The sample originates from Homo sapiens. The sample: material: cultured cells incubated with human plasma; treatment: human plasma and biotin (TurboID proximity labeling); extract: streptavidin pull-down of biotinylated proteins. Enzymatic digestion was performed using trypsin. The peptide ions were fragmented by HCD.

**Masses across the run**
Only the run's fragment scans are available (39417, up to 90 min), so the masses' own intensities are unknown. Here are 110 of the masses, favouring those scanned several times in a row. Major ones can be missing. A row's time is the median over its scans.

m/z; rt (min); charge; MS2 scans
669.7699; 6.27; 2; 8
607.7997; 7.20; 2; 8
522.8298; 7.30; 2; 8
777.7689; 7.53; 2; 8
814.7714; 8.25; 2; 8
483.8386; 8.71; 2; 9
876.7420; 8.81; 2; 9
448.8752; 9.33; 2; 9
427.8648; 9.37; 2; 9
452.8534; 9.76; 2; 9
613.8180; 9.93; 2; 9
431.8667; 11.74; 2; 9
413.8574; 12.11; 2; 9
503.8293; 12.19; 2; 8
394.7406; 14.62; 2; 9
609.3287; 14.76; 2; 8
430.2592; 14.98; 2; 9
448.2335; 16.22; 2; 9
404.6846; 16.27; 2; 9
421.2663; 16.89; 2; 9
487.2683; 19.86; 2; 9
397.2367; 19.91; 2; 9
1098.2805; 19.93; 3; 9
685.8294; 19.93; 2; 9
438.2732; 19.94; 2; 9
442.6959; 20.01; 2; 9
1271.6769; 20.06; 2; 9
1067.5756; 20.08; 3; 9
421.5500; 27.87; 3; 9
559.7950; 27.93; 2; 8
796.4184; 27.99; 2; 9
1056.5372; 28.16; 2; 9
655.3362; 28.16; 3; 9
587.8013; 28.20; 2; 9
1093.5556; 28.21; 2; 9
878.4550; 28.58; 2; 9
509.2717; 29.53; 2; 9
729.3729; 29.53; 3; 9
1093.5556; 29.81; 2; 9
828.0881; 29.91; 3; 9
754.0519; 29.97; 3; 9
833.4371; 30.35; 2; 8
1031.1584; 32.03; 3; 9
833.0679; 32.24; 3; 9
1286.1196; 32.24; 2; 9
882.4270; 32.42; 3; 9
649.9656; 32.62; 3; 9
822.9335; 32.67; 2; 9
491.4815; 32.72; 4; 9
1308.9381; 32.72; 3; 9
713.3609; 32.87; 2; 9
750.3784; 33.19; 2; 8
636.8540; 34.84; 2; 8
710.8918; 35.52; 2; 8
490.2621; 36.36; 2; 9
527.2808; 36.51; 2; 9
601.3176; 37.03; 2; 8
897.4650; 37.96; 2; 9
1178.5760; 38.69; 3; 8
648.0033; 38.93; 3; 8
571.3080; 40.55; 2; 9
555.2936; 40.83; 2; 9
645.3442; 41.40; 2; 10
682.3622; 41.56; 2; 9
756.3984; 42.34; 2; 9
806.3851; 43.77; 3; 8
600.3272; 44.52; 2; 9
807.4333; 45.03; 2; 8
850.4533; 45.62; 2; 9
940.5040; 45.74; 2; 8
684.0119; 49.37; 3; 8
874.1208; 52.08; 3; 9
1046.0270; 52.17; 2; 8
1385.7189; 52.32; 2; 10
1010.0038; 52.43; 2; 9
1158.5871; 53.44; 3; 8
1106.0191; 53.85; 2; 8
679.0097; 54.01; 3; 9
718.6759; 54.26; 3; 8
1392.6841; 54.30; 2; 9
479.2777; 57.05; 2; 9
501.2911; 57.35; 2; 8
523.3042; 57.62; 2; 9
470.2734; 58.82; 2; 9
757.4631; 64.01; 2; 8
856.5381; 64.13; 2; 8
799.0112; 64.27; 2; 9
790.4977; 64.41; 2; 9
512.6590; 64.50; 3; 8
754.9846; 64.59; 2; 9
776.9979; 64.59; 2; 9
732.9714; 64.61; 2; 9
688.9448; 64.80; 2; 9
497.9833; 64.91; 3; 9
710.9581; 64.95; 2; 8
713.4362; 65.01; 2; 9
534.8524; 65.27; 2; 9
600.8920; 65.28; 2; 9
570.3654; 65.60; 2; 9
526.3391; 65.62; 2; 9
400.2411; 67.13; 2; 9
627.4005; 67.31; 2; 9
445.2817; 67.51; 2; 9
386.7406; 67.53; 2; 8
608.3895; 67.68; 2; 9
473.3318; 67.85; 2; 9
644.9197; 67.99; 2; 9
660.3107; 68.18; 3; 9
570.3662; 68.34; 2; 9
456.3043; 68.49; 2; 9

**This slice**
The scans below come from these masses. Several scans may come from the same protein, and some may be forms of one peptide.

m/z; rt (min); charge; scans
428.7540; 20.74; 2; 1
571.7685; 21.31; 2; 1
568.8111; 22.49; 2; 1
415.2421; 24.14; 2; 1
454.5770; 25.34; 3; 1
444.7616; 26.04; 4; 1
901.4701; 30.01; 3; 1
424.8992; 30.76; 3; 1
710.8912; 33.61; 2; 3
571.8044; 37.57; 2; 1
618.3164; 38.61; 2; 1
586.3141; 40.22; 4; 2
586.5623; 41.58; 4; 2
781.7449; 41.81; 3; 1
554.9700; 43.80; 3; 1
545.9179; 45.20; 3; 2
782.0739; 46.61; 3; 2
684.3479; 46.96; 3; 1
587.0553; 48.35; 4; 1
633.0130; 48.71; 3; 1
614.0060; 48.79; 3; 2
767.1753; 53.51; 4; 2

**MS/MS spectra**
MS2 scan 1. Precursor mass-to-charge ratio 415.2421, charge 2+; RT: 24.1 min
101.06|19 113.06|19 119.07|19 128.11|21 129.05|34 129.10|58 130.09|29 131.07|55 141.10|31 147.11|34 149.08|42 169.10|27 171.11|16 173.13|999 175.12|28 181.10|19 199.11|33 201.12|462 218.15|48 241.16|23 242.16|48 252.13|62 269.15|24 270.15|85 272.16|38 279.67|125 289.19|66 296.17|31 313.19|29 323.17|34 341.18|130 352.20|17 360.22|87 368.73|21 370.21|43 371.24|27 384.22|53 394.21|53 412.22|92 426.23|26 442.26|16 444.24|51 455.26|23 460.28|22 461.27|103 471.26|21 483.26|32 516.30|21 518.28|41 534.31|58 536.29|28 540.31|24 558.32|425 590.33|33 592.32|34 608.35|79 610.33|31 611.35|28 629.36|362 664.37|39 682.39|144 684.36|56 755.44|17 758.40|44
Interpretation: SLAPTAAAK (very high, 99%)
Source protein: Inter-alpha-trypsin inhibitor heavy chain H2 (ITIH2, P19823)
Assigned peaks:
- 147.11: y1
- 218.15: y2
- 289.19: y3
- 360.22: y4
- 461.27: y5
- 558.32: y6
- 279.67: y6^2
- 629.36: y7
- 201.12: b2
- 272.16: b3
- 129.10: y1-H2O
- 130.09: y1-NH3
- 444.24: y5-NH3
- 540.31: y6-H2O
- 611.35: y7-H2O
- 173.13: a2
- 141.10: internal AP-CO
- 169.10: internal AP
- 171.11: internal PT-CO
- 181.10: internal PT-H2O
- 199.11: internal PT
- 341.18: internal APTA
- 412.22: internal PTAAA

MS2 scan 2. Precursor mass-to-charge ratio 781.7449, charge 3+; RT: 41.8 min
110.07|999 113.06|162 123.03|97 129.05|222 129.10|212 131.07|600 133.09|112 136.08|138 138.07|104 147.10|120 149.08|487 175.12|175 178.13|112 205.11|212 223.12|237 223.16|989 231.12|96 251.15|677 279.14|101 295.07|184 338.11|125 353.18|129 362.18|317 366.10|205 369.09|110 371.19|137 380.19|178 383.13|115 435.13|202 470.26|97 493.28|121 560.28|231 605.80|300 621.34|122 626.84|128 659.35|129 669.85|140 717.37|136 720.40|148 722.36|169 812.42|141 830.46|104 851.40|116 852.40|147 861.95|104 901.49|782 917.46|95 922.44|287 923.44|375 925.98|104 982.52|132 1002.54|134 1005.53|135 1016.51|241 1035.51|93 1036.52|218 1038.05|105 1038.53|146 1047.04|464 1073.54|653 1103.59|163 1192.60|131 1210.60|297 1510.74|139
Interpretation: HIEIQVLGDKHGN[Deamidated]ALWLNER (very high, 99%)
Source protein: Propionyl-CoA carboxylase alpha chain, mitochondrial (PCCA, P05165)
Assigned peaks:
- 175.12: y1
- 717.37: y5
- 830.46: y6
- 901.49: y7
- 1016.51: y8
- 1073.54: y9
- 1210.60: y10
- 605.80: y10^2
- 669.85: y11^2
- 1510.74: y13
- 812.42: y14^2
- 861.95: y15^2
- 925.98: y16^2
- 982.52: y17^2
- 1047.04: y18^2
- 1103.59: y19^2
- 251.15: b2
- 380.19: b3
- 493.28: b4
- 621.34: b5
- 720.40: b6
- 1005.53: b9
- 917.46: y16-NH3^2
- 1038.05: y18-H2O^2
- 1038.53: y18-NH3^2
- 362.18: b3-H2O
- 626.84: b11-H2O^2
- 223.16: a2
- 470.26: internal EIQV
- 110.07: Imm-H

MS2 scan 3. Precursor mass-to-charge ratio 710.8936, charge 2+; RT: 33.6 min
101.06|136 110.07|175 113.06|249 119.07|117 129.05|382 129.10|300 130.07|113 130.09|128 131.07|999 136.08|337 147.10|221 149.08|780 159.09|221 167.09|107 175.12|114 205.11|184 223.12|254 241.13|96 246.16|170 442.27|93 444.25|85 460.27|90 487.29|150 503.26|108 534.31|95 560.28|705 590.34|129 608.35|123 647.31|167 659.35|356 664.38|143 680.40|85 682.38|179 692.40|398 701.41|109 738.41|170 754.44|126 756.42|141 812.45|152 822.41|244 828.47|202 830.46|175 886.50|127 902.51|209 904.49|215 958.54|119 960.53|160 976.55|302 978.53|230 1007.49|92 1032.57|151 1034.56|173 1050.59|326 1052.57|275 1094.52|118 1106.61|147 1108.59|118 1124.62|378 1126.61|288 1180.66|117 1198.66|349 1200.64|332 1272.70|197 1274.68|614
Interpretation: no peptide assigned

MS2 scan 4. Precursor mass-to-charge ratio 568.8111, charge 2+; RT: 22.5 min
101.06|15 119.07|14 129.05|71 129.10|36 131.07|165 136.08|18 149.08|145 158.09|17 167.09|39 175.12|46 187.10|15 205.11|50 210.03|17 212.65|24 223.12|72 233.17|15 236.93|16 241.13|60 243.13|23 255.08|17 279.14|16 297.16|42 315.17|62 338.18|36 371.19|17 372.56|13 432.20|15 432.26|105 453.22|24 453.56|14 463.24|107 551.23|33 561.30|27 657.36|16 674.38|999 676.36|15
Interpretation: KYNGLEEKR (low, 55%); other (low, 45%)
Source protein: AT-rich interactive domain-containing protein 4B (ARID4B, Q4LE39), if the peptide is right
Assigned peaks:
- 175.12: y1
- 432.26: y3
- 561.30: y4
- 674.38: y5
- 463.24: b4
- 158.09: y1-NH3
- 657.36: y5-NH3
- 243.13: internal LE
- 136.08: Imm-Y

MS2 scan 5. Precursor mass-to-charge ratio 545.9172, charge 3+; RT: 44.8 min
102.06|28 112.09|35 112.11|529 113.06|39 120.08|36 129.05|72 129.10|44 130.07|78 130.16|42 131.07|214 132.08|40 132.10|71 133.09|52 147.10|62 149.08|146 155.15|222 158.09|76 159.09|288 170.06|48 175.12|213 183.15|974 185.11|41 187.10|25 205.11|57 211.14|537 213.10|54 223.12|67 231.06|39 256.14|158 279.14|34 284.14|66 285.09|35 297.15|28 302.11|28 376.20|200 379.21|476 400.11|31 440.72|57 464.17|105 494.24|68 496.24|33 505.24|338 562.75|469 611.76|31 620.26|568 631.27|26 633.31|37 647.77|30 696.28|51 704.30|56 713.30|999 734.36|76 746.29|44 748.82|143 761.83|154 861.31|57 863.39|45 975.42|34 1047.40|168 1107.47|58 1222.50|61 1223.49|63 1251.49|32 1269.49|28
Interpretation: [Delta:H(2)C(2)]-IAWDDEETRDGFR (high, 85%); other (very low, 15%)
Source protein: Propionyl-CoA carboxylase alpha chain, mitochondrial (PCCA, P05165)
Assigned peaks:
- 175.12: y1
- 379.21: y3
- 494.24: y4
- 376.20: y6^2
- 440.72: y7^2
- 505.24: y8^2
- 562.75: y9^2
- 620.26: y10^2
- 713.30: y11^2
- 748.82: y12^2
- 211.14: b2
- 158.09: y1-NH3
- 633.31: y5-NH3
- 734.36: y6-NH3
- 863.39: y7-NH3
- 496.24: y8-H2O^2
- 1107.47: y9-NH3
- 1222.50: y10-NH3
- 611.76: y10-NH3^2
- 704.30: y11-H2O^2
- 112.11: a1
- 183.15: a2
- 231.06: internal DD
- 302.11: internal WD
- 102.06: Imm-E
- 112.09: Imm-R-NH3
- 120.08: Imm-F
- 159.09: Imm-W

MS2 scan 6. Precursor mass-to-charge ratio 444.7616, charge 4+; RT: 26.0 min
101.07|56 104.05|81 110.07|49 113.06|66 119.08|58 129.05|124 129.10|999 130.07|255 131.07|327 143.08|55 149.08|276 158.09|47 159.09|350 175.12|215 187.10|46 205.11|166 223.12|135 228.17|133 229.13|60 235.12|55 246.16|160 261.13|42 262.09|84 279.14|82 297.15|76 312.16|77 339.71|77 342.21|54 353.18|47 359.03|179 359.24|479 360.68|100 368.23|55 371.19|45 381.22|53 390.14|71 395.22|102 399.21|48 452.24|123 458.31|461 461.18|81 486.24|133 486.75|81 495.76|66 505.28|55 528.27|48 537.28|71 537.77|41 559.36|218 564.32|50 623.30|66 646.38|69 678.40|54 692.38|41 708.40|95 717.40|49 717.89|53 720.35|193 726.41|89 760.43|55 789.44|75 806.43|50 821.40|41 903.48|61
Interpretation: VKPPVRNPQNSTVLAR (very high, 99%)
Source protein: Treacle protein (TCOF1, Q13428)
Assigned peaks:
- 175.12: y1
- 246.16: y2
- 359.24: y3
- 458.31: y4
- 559.36: y5
- 646.38: y6
- 760.43: y7
- 726.41: y13^2
- 228.17: b2
- 158.09: y1-NH3
- 229.13: y2-NH3
- 342.21: y3-NH3
- 717.40: y13-H2O^2
- 717.89: y13-NH3^2
- 564.32: internal PPVRN
- 101.07: Imm-Q
Likely interfering peptide: TC[Carbamidomethyl]QAWSSMTPHSHSR [z=4] - b2 262.09, b3 390.14, y3 399.21, b4 461.18, y4 486.24, y5 623.30, y6 720.35, y7 821.40

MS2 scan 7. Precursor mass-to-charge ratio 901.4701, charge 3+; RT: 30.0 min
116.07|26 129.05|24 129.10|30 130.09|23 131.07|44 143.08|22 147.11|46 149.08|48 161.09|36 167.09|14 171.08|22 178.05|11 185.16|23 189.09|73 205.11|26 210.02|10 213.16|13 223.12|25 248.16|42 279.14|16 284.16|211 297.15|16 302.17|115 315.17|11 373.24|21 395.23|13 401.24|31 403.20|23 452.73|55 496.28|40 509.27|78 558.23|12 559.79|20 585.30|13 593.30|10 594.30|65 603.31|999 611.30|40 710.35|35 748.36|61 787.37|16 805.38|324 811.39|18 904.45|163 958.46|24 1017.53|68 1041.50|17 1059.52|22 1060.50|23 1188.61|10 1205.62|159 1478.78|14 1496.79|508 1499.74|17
Interpretation: LSNENHGIAQRIYGNQDTSSQLKK selected as M+1 (low, 40%); LSNEN[Deamidated]HGIAQRIYGNQDTSSQLKK (very low, 10%); other (low, 50%)
Deamidation and a 13C precursor both add about 1 Da.
Source protein: Inter-alpha-trypsin inhibitor heavy chain H2 (ITIH2, P19823), if the peptide is right
Assigned peaks (best match):
- 147.11: y1
- 1205.62: y11
- 603.31: y11^2
- 315.17: b3
- 129.10: y1-H2O
- 130.09: y1-NH3
- 1017.53: y9-NH3
- 509.27: y9-NH3^2
- 1188.61: y11-NH3
- 594.30: y11-H2O^2
- 297.15: b3-H2O
- 1041.50: b19-NH3^2
- 161.09: internal TS-CO
- 171.08: internal TS-H2O
- 189.09: internal TS

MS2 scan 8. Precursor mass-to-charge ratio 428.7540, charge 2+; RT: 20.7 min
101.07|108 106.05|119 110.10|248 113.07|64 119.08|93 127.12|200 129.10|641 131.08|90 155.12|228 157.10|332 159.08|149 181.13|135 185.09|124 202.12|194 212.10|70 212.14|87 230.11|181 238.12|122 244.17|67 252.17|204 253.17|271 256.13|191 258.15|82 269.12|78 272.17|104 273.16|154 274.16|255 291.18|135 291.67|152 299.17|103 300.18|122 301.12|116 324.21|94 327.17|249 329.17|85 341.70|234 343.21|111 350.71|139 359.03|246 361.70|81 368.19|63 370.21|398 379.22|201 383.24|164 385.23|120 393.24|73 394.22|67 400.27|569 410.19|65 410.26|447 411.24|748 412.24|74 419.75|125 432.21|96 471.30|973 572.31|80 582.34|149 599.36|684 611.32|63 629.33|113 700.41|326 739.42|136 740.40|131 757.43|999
Interpretation: VGTQAPRK (very high, 99%)
Source protein: Treacle protein (TCOF1, Q13428)
Assigned peaks:
- 400.27: y3
- 471.30: y4
- 599.36: y5
- 700.41: y6
- 350.71: y6^2
- 757.43: y7
- 379.22: y7^2
- 157.10: b2
- 258.15: b3
- 383.24: y3-NH3
- 582.34: y5-NH3
- 291.67: y5-NH3^2
- 341.70: y6-H2O^2
- 739.42: y7-H2O
- 740.40: y7-NH3
- 370.21: y7-H2O^2
- 368.19: b4-H2O
- 129.10: a2
- 419.75: precursor-H2O^2
- 131.08: internal GT-CO
- 159.08: internal GT
- 202.12: internal TQ-CO
- 212.10: internal TQ-H2O
- 230.11: internal TQ
- 101.07: Imm-Q

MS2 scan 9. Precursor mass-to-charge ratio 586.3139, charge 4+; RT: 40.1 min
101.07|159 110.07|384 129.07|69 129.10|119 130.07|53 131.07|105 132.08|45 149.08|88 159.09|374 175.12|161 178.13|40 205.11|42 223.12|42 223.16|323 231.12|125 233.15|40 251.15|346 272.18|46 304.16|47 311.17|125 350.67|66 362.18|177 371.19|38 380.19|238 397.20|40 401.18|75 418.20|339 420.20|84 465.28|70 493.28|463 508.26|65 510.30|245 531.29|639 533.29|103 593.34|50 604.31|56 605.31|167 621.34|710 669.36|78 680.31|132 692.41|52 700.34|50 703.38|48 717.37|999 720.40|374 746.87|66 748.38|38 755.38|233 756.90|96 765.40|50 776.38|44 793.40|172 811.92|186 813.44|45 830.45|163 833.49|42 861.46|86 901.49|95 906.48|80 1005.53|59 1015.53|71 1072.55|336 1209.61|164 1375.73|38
Against scan 2, this peptide measures about 0.99 Da lighter. Recurring here: scan 2's b4, b5, b6, b9, y1, y5, y6 and y7. Moved by the same mass, divided by the ion's charge: scan 2's y8 to 1015.53, y9 to 1072.55, y10 to 1209.61, y10^2 to 605.31, y11^2 to 669.36.
Interpretation: HIEIQVLGDKHGNALWLNER (very high, 99%)
Source protein: Propionyl-CoA carboxylase alpha chain, mitochondrial (PCCA, P05165)
Assigned peaks:
- 175.12: y1
- 304.16: y2
- 418.20: y3
- 531.29: y4
- 717.37: y5
- 830.45: y6
- 901.49: y7
- 1015.53: y8
- 1072.55: y9
- 1209.61: y10
- 605.31: y10^2
- 669.36: y11^2
- 755.38: y13^2
- 811.92: y14^2
- 861.46: y15^2
- 251.15: b2
- 380.19: b3
- 493.28: b4
- 621.34: b5
- 311.17: b5^2
- 720.40: b6
- 833.49: b7
- 1005.53: b9
- 756.90: b14^2
- 813.44: b15^2
- 906.48: b16^2
- 401.18: y3-NH3
- 700.34: y5-NH3
- 350.67: y5-NH3^2
- 746.87: y13-NH3^2
- 362.18: b3-H2O
- 604.31: b5-NH3
- 703.38: b6-NH3
- 748.38: b14-NH3^2
- 223.16: a2
- 465.28: a4
- 593.34: a5
- 692.41: a6
- 371.19: internal EIQ
- 101.07: Imm-Q
- 110.07: Imm-H
- 159.09: Imm-W

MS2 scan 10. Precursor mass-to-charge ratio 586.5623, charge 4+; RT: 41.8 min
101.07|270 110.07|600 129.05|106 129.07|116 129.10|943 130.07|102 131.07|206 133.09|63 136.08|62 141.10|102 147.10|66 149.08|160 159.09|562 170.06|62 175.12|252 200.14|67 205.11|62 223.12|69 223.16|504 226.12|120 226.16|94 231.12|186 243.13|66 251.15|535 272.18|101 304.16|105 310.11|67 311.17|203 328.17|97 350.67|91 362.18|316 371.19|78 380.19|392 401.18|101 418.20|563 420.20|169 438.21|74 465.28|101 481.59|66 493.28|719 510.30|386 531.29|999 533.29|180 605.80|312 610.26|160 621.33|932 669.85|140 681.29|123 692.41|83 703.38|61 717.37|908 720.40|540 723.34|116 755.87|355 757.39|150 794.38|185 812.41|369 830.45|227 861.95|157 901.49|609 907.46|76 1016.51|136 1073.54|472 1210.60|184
Same neutral mass as scan 2, at another charge and at about the same time. Shared peaks include that scan's y7, y8, y9, y10, y10^2, y11^2, y14^2 and y15^2.
Interpretation: HIEIQVLGDKHGN[Deamidated]ALWLNER (very high, 99%)
Source protein: Propionyl-CoA carboxylase alpha chain, mitochondrial (PCCA, P05165)
Assigned peaks:
- 175.12: y1
- 304.16: y2
- 418.20: y3
- 531.29: y4
- 717.37: y5
- 830.45: y6
- 901.49: y7
- 1016.51: y8
- 1073.54: y9
- 1210.60: y10
- 605.80: y10^2
- 669.85: y11^2
- 755.87: y13^2
- 812.41: y14^2
- 861.95: y15^2
- 251.15: b2
- 380.19: b3
- 493.28: b4
- 621.33: b5
- 311.17: b5^2
- 720.40: b6
- 481.59: b13^3
- 757.39: b14^2
- 401.18: y3-NH3
- 350.67: y5-NH3^2
- 362.18: b3-H2O
- 703.38: b6-NH3
- 223.16: a2
- 465.28: a4
- 692.41: a6
- 243.13: internal IE
- 310.11: internal HGN[Deamidated]
- 371.19: internal EIQ
- 438.21: internal GDKH
- 101.07: Imm-Q
- 110.07: Imm-H
- 159.09: Imm-W

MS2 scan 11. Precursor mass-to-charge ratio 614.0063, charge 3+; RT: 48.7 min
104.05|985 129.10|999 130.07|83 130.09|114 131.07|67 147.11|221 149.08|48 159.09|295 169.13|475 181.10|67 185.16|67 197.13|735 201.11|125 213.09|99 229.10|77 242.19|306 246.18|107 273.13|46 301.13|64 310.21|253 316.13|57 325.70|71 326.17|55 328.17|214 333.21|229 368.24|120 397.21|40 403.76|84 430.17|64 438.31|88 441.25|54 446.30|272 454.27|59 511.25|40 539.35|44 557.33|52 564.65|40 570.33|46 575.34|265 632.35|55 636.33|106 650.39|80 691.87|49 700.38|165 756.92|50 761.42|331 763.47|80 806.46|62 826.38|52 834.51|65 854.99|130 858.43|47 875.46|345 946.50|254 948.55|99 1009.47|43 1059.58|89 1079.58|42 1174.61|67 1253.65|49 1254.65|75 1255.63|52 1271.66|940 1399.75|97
Interpretation: MPVIKPDIANWELSVK (very high, 99%)
Source protein: Propionyl-CoA carboxylase alpha chain, mitochondrial (PCCA, P05165)
Assigned peaks:
- 147.11: y1
- 246.18: y2
- 333.21: y3
- 446.30: y4
- 575.34: y5
- 761.42: y6
- 875.46: y7
- 946.50: y8
- 1059.58: y9
- 1174.61: y10
- 1271.66: y11
- 636.33: y11^2
- 1399.75: y12
- 700.38: y12^2
- 756.92: y13^2
- 806.46: y14^2
- 854.99: y15^2
- 570.33: y15^3
- 229.10: b2
- 328.17: b3
- 441.25: b4
- 1079.58: b10
- 129.10: y1-H2O
- 130.09: y1-NH3
- 557.33: y5-H2O
- 858.43: y7-NH3
- 1253.65: y11-H2O
- 691.87: y12-NH3^2
- 201.11: a2
- 169.13: internal PV-CO
- 197.13: internal PV
- 213.09: internal PD
- 242.19: internal IK
- 273.13: internal NW-CO
- 301.13: internal NW
- 310.21: internal PVI
- 316.13: internal WE
- 326.17: internal PDI
- 397.21: internal PDIA
- 430.17: internal NWE
- 438.31: internal PVIK
- 454.27: internal IKPD
- 511.25: internal PDIAN
- 650.39: internal PVIKPD
- 104.05: Imm-M
- 159.09: Imm-W
- 1254.65: y11-H2O iso1

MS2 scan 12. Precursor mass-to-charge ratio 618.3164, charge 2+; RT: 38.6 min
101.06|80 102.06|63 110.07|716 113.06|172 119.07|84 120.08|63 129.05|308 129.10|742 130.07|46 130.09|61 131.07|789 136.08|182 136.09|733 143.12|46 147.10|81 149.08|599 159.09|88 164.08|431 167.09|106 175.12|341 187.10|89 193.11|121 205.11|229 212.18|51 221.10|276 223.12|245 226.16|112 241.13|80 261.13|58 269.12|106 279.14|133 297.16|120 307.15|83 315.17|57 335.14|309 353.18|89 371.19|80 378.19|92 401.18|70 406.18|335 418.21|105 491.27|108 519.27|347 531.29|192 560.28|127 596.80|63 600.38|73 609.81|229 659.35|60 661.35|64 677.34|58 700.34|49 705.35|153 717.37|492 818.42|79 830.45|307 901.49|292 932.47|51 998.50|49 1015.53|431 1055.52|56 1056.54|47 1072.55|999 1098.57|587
Compared with scan 9, the neutral mass is about 1106.61 Da lighter. Recurring here: scan 9's y1, y3, y4, y5, y6, y7, y8 and y9. Shifted by that mass, divided by the ion's charge: scan 9's b16^2 to 353.18 (b6^2 here).
Interpretation: [Delta:H(2)C(2)]-HGNALWLNER (moderate, 80%); other (very low, 20%)
Source protein: Propionyl-CoA carboxylase alpha chain, mitochondrial (PCCA, P05165), if the peptide is right
Assigned peaks:
- 175.12: y1
- 418.21: y3
- 531.29: y4
- 717.37: y5
- 830.45: y6
- 901.49: y7
- 1015.53: y8
- 1072.55: y9
- 164.08: b1
- 221.10: b2
- 335.14: b3
- 406.18: b4
- 519.27: b5
- 705.35: b6
- 353.18: b6^2
- 932.47: b8
- 401.18: y3-NH3
- 700.34: y5-NH3
- 998.50: y8-NH3
- 1055.52: y9-NH3
- 136.09: a1
- 193.11: a2
- 307.15: a3
- 378.19: a4
- 491.27: a5
- 609.81: precursor-NH3^2
- 102.06: Imm-E
- 110.07: Imm-H
- 159.09: Imm-W

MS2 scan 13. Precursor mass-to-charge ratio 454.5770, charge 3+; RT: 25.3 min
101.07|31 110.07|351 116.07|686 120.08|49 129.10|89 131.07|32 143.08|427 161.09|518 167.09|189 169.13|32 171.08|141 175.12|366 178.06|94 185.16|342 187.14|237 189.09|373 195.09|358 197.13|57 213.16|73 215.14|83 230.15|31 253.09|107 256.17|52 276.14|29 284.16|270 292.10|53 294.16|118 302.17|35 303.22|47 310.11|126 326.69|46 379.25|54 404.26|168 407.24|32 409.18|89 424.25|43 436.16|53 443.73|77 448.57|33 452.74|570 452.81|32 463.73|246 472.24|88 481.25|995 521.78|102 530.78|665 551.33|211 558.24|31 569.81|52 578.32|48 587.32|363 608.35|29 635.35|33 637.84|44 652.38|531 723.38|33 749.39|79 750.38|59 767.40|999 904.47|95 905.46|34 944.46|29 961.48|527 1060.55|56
Interpretation: unknown

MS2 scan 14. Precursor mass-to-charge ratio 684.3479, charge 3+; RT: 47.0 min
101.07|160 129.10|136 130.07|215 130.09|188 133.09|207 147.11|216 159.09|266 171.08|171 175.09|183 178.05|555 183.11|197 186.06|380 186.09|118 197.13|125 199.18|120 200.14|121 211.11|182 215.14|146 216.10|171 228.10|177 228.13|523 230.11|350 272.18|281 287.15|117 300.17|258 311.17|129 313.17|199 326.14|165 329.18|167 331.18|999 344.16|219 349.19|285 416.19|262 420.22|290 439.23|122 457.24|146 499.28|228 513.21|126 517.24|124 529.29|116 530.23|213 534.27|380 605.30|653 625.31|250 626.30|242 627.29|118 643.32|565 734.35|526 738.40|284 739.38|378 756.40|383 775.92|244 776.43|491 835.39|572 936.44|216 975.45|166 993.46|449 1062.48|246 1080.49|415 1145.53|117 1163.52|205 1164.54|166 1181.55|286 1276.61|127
Interpretation: unknown

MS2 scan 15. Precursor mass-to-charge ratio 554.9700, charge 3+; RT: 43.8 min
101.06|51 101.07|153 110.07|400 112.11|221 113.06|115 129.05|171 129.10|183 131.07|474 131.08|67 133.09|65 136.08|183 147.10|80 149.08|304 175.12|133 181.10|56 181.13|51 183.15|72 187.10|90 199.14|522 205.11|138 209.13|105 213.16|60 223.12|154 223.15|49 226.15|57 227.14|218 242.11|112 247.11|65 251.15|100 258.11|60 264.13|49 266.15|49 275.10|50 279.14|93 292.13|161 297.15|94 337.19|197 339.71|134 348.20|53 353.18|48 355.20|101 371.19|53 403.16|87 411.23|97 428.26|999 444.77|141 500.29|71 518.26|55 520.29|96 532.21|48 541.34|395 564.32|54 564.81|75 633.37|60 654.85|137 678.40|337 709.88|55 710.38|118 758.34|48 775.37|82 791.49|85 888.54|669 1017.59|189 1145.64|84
Interpretation: [Delta:H(2)C(2)]-LSQYQEPLHLPGVR (moderate, 80%); other (very low, 20%)
Source protein: Propionyl-CoA carboxylase alpha chain, mitochondrial (PCCA, P05165), if the peptide is right
Assigned peaks:
- 175.12: y1
- 428.26: y4
- 541.34: y5
- 678.40: y6
- 339.71: y6^2
- 791.49: y7
- 888.54: y8
- 444.77: y8^2
- 1017.59: y9
- 1145.64: y10
- 654.85: y11^2
- 227.14: b2
- 355.20: b3
- 518.26: b4
- 775.37: b6
- 411.23: y4-NH3
- 500.29: y9-H2O^2
- 564.32: y10-H2O^2
- 564.81: y10-NH3^2
- 709.88: y12-H2O^2
- 710.38: y12-NH3^2
- 209.13: b2-H2O
- 337.19: b3-H2O
- 758.34: b6-NH3
- 112.11: a1
- 199.14: a2
- 223.15: internal LH-CO
- 251.15: internal LH
- 258.11: internal QE
- 264.13: internal QY-CO
- 292.13: internal QY
- 348.20: internal PLH
- 101.07: Imm-Q
- 110.07: Imm-H
- 136.08: Imm-Y

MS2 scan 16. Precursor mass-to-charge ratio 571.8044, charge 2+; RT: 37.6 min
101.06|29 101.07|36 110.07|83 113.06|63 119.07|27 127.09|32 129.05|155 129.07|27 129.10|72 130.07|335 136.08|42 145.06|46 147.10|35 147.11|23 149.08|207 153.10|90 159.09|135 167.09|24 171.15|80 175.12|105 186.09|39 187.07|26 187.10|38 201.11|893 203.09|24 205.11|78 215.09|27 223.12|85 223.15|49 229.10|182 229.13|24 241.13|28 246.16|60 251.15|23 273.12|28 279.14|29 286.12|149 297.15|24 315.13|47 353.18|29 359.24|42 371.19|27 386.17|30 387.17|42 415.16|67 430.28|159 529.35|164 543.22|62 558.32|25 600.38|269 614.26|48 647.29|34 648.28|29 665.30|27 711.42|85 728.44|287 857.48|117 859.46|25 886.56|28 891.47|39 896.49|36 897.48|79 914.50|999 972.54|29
Interpretation: [Delta:H(2)C(2)]-AMGEQAVALAR (moderate, 80%); other (very low, 20%)
Source protein: Propionyl-CoA carboxylase alpha chain, mitochondrial (PCCA, P05165), if the peptide is right
Assigned peaks:
- 175.12: y1
- 246.16: y2
- 359.24: y3
- 430.28: y4
- 529.35: y5
- 600.38: y6
- 728.44: y7
- 857.48: y8
- 914.50: y9
- 229.10: b2
- 286.12: b3
- 415.16: b4
- 543.22: b5
- 614.26: b6
- 229.13: y2-NH3
- 711.42: y7-NH3
- 896.49: y9-H2O
- 897.48: y9-NH3
- 201.11: a2
- 387.17: a4
- 187.07: internal GE
- 315.13: internal GEQ
- 386.17: internal GEQA
- 101.07: Imm-Q

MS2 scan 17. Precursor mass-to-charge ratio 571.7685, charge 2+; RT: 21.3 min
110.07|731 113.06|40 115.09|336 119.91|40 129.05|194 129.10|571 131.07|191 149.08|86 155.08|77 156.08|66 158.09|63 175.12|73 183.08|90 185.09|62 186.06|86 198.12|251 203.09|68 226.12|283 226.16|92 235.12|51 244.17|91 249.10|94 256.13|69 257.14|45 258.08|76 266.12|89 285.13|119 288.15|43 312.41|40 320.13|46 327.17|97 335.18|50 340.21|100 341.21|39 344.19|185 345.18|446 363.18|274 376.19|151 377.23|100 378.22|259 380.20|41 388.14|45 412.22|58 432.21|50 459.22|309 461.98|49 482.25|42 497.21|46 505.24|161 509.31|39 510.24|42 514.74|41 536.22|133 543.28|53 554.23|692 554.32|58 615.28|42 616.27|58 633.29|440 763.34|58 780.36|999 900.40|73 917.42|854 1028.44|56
Interpretation: [Delta:H(2)C(2)]-AQHFQENSR (high, 90%)
Source protein: Propionyl-CoA carboxylase alpha chain, mitochondrial (PCCA, P05165)
Assigned peaks:
- 175.12: y1
- 376.19: y3
- 505.24: y4
- 633.29: y5
- 780.36: y6
- 917.42: y7
- 459.22: y7^2
- 226.12: b2
- 363.18: b3
- 510.24: b4
- 158.09: y1-NH3
- 615.28: y5-H2O
- 616.27: y5-NH3
- 763.34: y6-NH3
- 900.40: y7-NH3
- 1028.44: y8-NH3
- 514.74: y8-NH3^2
- 198.12: a2
- 335.18: a3
- 482.25: a4
- 257.14: internal HF-CO
- 266.12: internal QH
- 285.13: internal HF
- 110.07: Imm-H

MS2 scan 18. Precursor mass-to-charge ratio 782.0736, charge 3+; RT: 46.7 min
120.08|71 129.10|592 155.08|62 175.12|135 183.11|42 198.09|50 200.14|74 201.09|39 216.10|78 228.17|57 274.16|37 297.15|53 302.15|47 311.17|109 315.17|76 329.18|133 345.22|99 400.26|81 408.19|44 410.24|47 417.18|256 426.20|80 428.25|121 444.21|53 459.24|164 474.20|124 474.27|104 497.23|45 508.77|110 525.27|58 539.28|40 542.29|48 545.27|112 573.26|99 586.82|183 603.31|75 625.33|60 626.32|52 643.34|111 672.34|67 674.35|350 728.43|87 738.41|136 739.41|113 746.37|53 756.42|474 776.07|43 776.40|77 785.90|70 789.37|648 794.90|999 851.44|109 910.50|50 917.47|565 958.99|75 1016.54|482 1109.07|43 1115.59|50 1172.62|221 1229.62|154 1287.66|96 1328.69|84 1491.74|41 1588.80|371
Interpretation: KAEVNTIPGFDGVVKDAEEAVR (very high, 99%)
Source protein: Propionyl-CoA carboxylase alpha chain, mitochondrial (PCCA, P05165)
Assigned peaks:
- 175.12: y1
- 345.22: y3
- 474.27: y4
- 603.31: y5
- 674.35: y6
- 789.37: y7
- 917.47: y8
- 459.24: y8^2
- 1016.54: y9
- 508.77: y9^2
- 1172.62: y11
- 586.82: y11^2
- 1287.66: y12
- 1491.74: y14
- 746.37: y14^2
- 1588.80: y15
- 794.90: y15^2
- 851.44: y16^2
- 958.99: y18^2
- 200.14: b2
- 329.18: b3
- 428.25: b4
- 542.29: b5
- 643.34: b6
- 756.42: b7
- 910.50: b9
- 1229.62: b12
- 1328.69: b13
- 785.90: y15-H2O^2
- 183.11: b2-NH3
- 311.17: b3-H2O
- 410.24: b4-H2O
- 525.27: b5-NH3
- 625.33: b6-H2O
- 626.32: b6-NH3
- 738.41: b7-H2O
- 400.26: a4
- 728.43: a7
- 776.07: precursor-H2O^3
- 776.40: precursor-NH3^3
- 155.08: internal PG
- 198.09: internal NT-H2O
- 201.09: internal AE
- 216.10: internal NT
- 228.17: internal VK
- 297.15: internal VNT-H2O
- 302.15: internal PGF
- 315.17: internal VNT
- 417.18: internal PGFD
- 444.21: internal EVNT
- 474.20: internal PGFDG
- 573.26: internal PGFDGV
- 120.08: Imm-F

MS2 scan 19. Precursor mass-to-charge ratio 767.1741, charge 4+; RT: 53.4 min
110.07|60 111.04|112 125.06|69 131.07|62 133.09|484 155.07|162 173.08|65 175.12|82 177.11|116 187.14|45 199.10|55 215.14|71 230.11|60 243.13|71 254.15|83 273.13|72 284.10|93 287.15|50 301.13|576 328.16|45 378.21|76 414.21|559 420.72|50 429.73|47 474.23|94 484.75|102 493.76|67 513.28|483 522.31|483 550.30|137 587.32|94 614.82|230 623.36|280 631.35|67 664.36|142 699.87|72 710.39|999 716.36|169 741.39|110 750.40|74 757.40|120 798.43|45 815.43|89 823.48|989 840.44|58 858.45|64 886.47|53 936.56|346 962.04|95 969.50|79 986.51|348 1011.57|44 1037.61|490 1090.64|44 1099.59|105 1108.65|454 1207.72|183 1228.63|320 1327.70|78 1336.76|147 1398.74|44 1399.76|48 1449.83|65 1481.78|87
Interpretation: not identified

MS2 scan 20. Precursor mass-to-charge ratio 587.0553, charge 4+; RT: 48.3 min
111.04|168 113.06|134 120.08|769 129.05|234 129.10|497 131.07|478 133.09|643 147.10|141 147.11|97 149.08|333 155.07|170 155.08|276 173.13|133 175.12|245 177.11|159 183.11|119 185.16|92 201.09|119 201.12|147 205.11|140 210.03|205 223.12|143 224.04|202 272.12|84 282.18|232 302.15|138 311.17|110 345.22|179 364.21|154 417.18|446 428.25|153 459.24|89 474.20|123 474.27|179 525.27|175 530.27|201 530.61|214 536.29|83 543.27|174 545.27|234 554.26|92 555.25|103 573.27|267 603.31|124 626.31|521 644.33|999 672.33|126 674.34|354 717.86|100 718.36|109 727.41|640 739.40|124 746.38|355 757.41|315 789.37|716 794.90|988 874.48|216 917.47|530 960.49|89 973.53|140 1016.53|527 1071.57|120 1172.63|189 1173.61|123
Against scan 18, this peptide measures about 0.99 Da heavier. The peaks in common include that scan's y6, y7, y8, y8^2, y9, y11, y14^2 and y15^2. Moved by the same mass: that scan's b5 to 543.27, b6 to 644.33, b7 to 757.41.
Interpretation: KAEVN[Deamidated]TIPGFDGVVKDAEEAVR (very high, 98%)
Source protein: Propionyl-CoA carboxylase alpha chain, mitochondrial (PCCA, P05165)
Assigned peaks:
- 175.12: y1
- 345.22: y3
- 474.27: y4
- 603.31: y5
- 674.34: y6
- 789.37: y7
- 917.47: y8
- 459.24: y8^2
- 1016.53: y9
- 1172.63: y11
- 717.86: y13^2
- 746.38: y14^2
- 794.90: y15^2
- 530.27: y15^3
- 428.25: b4
- 543.27: b5
- 644.33: b6
- 757.41: b7
- 183.11: b2-NH3
- 311.17: b3-H2O
- 525.27: b5-H2O
- 626.31: b6-H2O
- 739.40: b7-H2O
- 155.08: internal PG
- 201.09: internal AE
- 272.12: internal DGV
- 302.15: internal PGF
- 417.18: internal PGFD
- 474.20: internal PGFDG
- 573.27: internal PGFDGV
- 120.08: Imm-F
- 530.61: y15^3 iso1
- 718.36: y13^2 iso1

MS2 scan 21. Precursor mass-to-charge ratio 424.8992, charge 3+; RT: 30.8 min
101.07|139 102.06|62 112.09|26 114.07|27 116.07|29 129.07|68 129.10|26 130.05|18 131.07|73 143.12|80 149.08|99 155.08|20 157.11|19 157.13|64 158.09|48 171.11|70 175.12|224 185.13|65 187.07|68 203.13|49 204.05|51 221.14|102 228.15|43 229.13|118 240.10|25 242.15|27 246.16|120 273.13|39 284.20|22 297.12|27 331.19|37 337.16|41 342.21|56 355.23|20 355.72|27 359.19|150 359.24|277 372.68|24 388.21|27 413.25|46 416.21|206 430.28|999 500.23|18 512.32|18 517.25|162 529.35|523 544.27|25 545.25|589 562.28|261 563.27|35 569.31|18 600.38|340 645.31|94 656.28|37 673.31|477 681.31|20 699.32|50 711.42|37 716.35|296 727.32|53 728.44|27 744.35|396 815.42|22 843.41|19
Interpretation: RAMGEQAVALAR (very high, 99%)
Source protein: Propionyl-CoA carboxylase alpha chain, mitochondrial (PCCA, P05165)
Assigned peaks:
- 175.12: y1
- 246.16: y2
- 359.24: y3
- 430.28: y4
- 529.35: y5
- 600.38: y6
- 728.44: y7
- 228.15: b2
- 359.19: b3
- 416.21: b4
- 545.25: b5
- 273.13: b5^2
- 673.31: b6
- 337.16: b6^2
- 744.35: b7
- 372.68: b7^2
- 843.41: b8
- 157.11: y1-H2O
- 158.09: y1-NH3
- 229.13: y2-NH3
- 342.21: y3-NH3
- 413.25: y4-NH3
- 512.32: y5-NH3
- 711.42: y7-NH3
- 656.28: b6-NH3
- 727.32: b7-NH3
- 331.19: a3
- 388.21: a4
- 517.25: a5
- 645.31: a6
- 716.35: a7
- 815.42: a8
- 143.12: internal AV-CO
- 157.13: internal AL-CO
- 171.11: internal AV
- 185.13: internal AL
- 187.07: internal GE
- 242.15: internal AVA
- 284.20: internal VAL
- 355.23: internal AVAL
- 101.07: Imm-Q
- 102.06: Imm-E
- 112.09: Imm-R-NH3

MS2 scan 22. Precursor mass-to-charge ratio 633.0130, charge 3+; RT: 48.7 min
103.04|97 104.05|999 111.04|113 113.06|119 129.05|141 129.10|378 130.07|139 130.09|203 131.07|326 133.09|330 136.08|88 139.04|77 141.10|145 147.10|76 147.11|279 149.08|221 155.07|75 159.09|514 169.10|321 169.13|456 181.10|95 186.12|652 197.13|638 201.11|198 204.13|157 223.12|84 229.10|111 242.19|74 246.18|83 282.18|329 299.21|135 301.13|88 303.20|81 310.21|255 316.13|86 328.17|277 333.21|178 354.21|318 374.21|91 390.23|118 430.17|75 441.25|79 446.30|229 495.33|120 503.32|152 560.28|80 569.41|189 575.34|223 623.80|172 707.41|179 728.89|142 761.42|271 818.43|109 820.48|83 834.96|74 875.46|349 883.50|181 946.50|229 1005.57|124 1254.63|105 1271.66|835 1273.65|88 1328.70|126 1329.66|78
Relative to scan 11, the neutral mass is about 57.02 Da heavier. Shared peaks include scan 11's y2, y3, y4, y5, y6, y7, y8 and y11. Shifted by that mass, divided by the ion's charge: scan 11's y12^2 to 728.89, y14^2 to 834.96, y15^2 to 883.50.
Interpretation: MPVIK[Carbamidomethyl]PDIANWELSVK (moderate, 75%); other (very low, 25%)
Source protein: Propionyl-CoA carboxylase alpha chain, mitochondrial (PCCA, P05165), if the peptide is right
Assigned peaks:
- 147.11: y1
- 246.18: y2
- 333.21: y3
- 446.30: y4
- 575.34: y5
- 761.42: y6
- 875.46: y7
- 946.50: y8
- 1271.66: y11
- 728.89: y12^2
- 834.96: y14^2
- 883.50: y15^2
- 229.10: b2
- 328.17: b3
- 441.25: b4
- 129.10: y1-H2O
- 130.09: y1-NH3
- 1254.63: y11-NH3
- 201.11: a2
- 169.13: internal PV-CO
- 197.13: internal PV
- 299.21: internal IK[Carbamidomethyl]
- 301.13: internal NW
- 310.21: internal PVI
- 316.13: internal WE
- 430.17: internal NWE
- 495.33: internal PVIK[Carbamidomethyl]
- 707.41: internal PVIK[Carbamidomethyl]PD
- 104.05: Imm-M
- 159.09: Imm-W

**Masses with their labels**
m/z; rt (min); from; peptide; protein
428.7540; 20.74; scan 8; VGTQAPRK; TCOF1
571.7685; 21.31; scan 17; [Delta:H(2)C(2)]-AQHFQENSR; PCCA
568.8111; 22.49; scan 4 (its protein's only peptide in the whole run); KYNGLEEKR (uncertain); ARID4B, if the peptide is right (rests on one peptide)
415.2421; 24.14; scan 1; SLAPTAAAK; ITIH2
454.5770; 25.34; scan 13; unassigned; -
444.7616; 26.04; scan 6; VKPPVRNPQNSTVLAR; TCOF1
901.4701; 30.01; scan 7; LSNENHGIAQRIYGNQDTSSQLKK selected as M+1 (only a guess); ITIH2, if the peptide is right
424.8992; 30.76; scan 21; RAMGEQAVALAR; PCCA
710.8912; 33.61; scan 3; unassigned; -
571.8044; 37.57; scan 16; [Delta:H(2)C(2)]-AMGEQAVALAR (uncertain); PCCA, if the peptide is right
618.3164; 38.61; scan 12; [Delta:H(2)C(2)]-HGNALWLNER (uncertain); PCCA, if the peptide is right
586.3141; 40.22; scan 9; HIEIQVLGDKHGNALWLNER; PCCA
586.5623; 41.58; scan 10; HIEIQVLGDKHGN[Deamidated]ALWLNER; PCCA
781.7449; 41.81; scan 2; HIEIQVLGDKHGN[Deamidated]ALWLNER; PCCA
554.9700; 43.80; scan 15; [Delta:H(2)C(2)]-LSQYQEPLHLPGVR (uncertain); PCCA, if the peptide is right
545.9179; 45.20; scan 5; [Delta:H(2)C(2)]-IAWDDEETRDGFR; PCCA
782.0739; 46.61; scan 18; KAEVNTIPGFDGVVKDAEEAVR; PCCA
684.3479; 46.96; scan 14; unassigned; -
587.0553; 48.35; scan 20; KAEVN[Deamidated]TIPGFDGVVKDAEEAVR; PCCA
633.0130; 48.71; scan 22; MPVIK[Carbamidomethyl]PDIANWELSVK (uncertain); PCCA, if the peptide is right
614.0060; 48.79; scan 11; MPVIKPDIANWELSVK; PCCA
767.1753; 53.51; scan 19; unassigned; -

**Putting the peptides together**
- Scans 2, 5, 9, 10, 11, 17, 18, 20 and 21: 6 peptides of Propionyl-CoA carboxylase alpha chain, mitochondrial (PCCA, P05165). These scans cover residues 186-207, 231-243, 269-288, 314-325 and 540-564 of its 728 residues. Scans 12, 15, 16 and 22 may belong here too.
- Scans 6 and 8: 2 peptides of Treacle protein (TCOF1, Q13428). These scans cover residues 661-668 and 827-842 of its 1488 residues.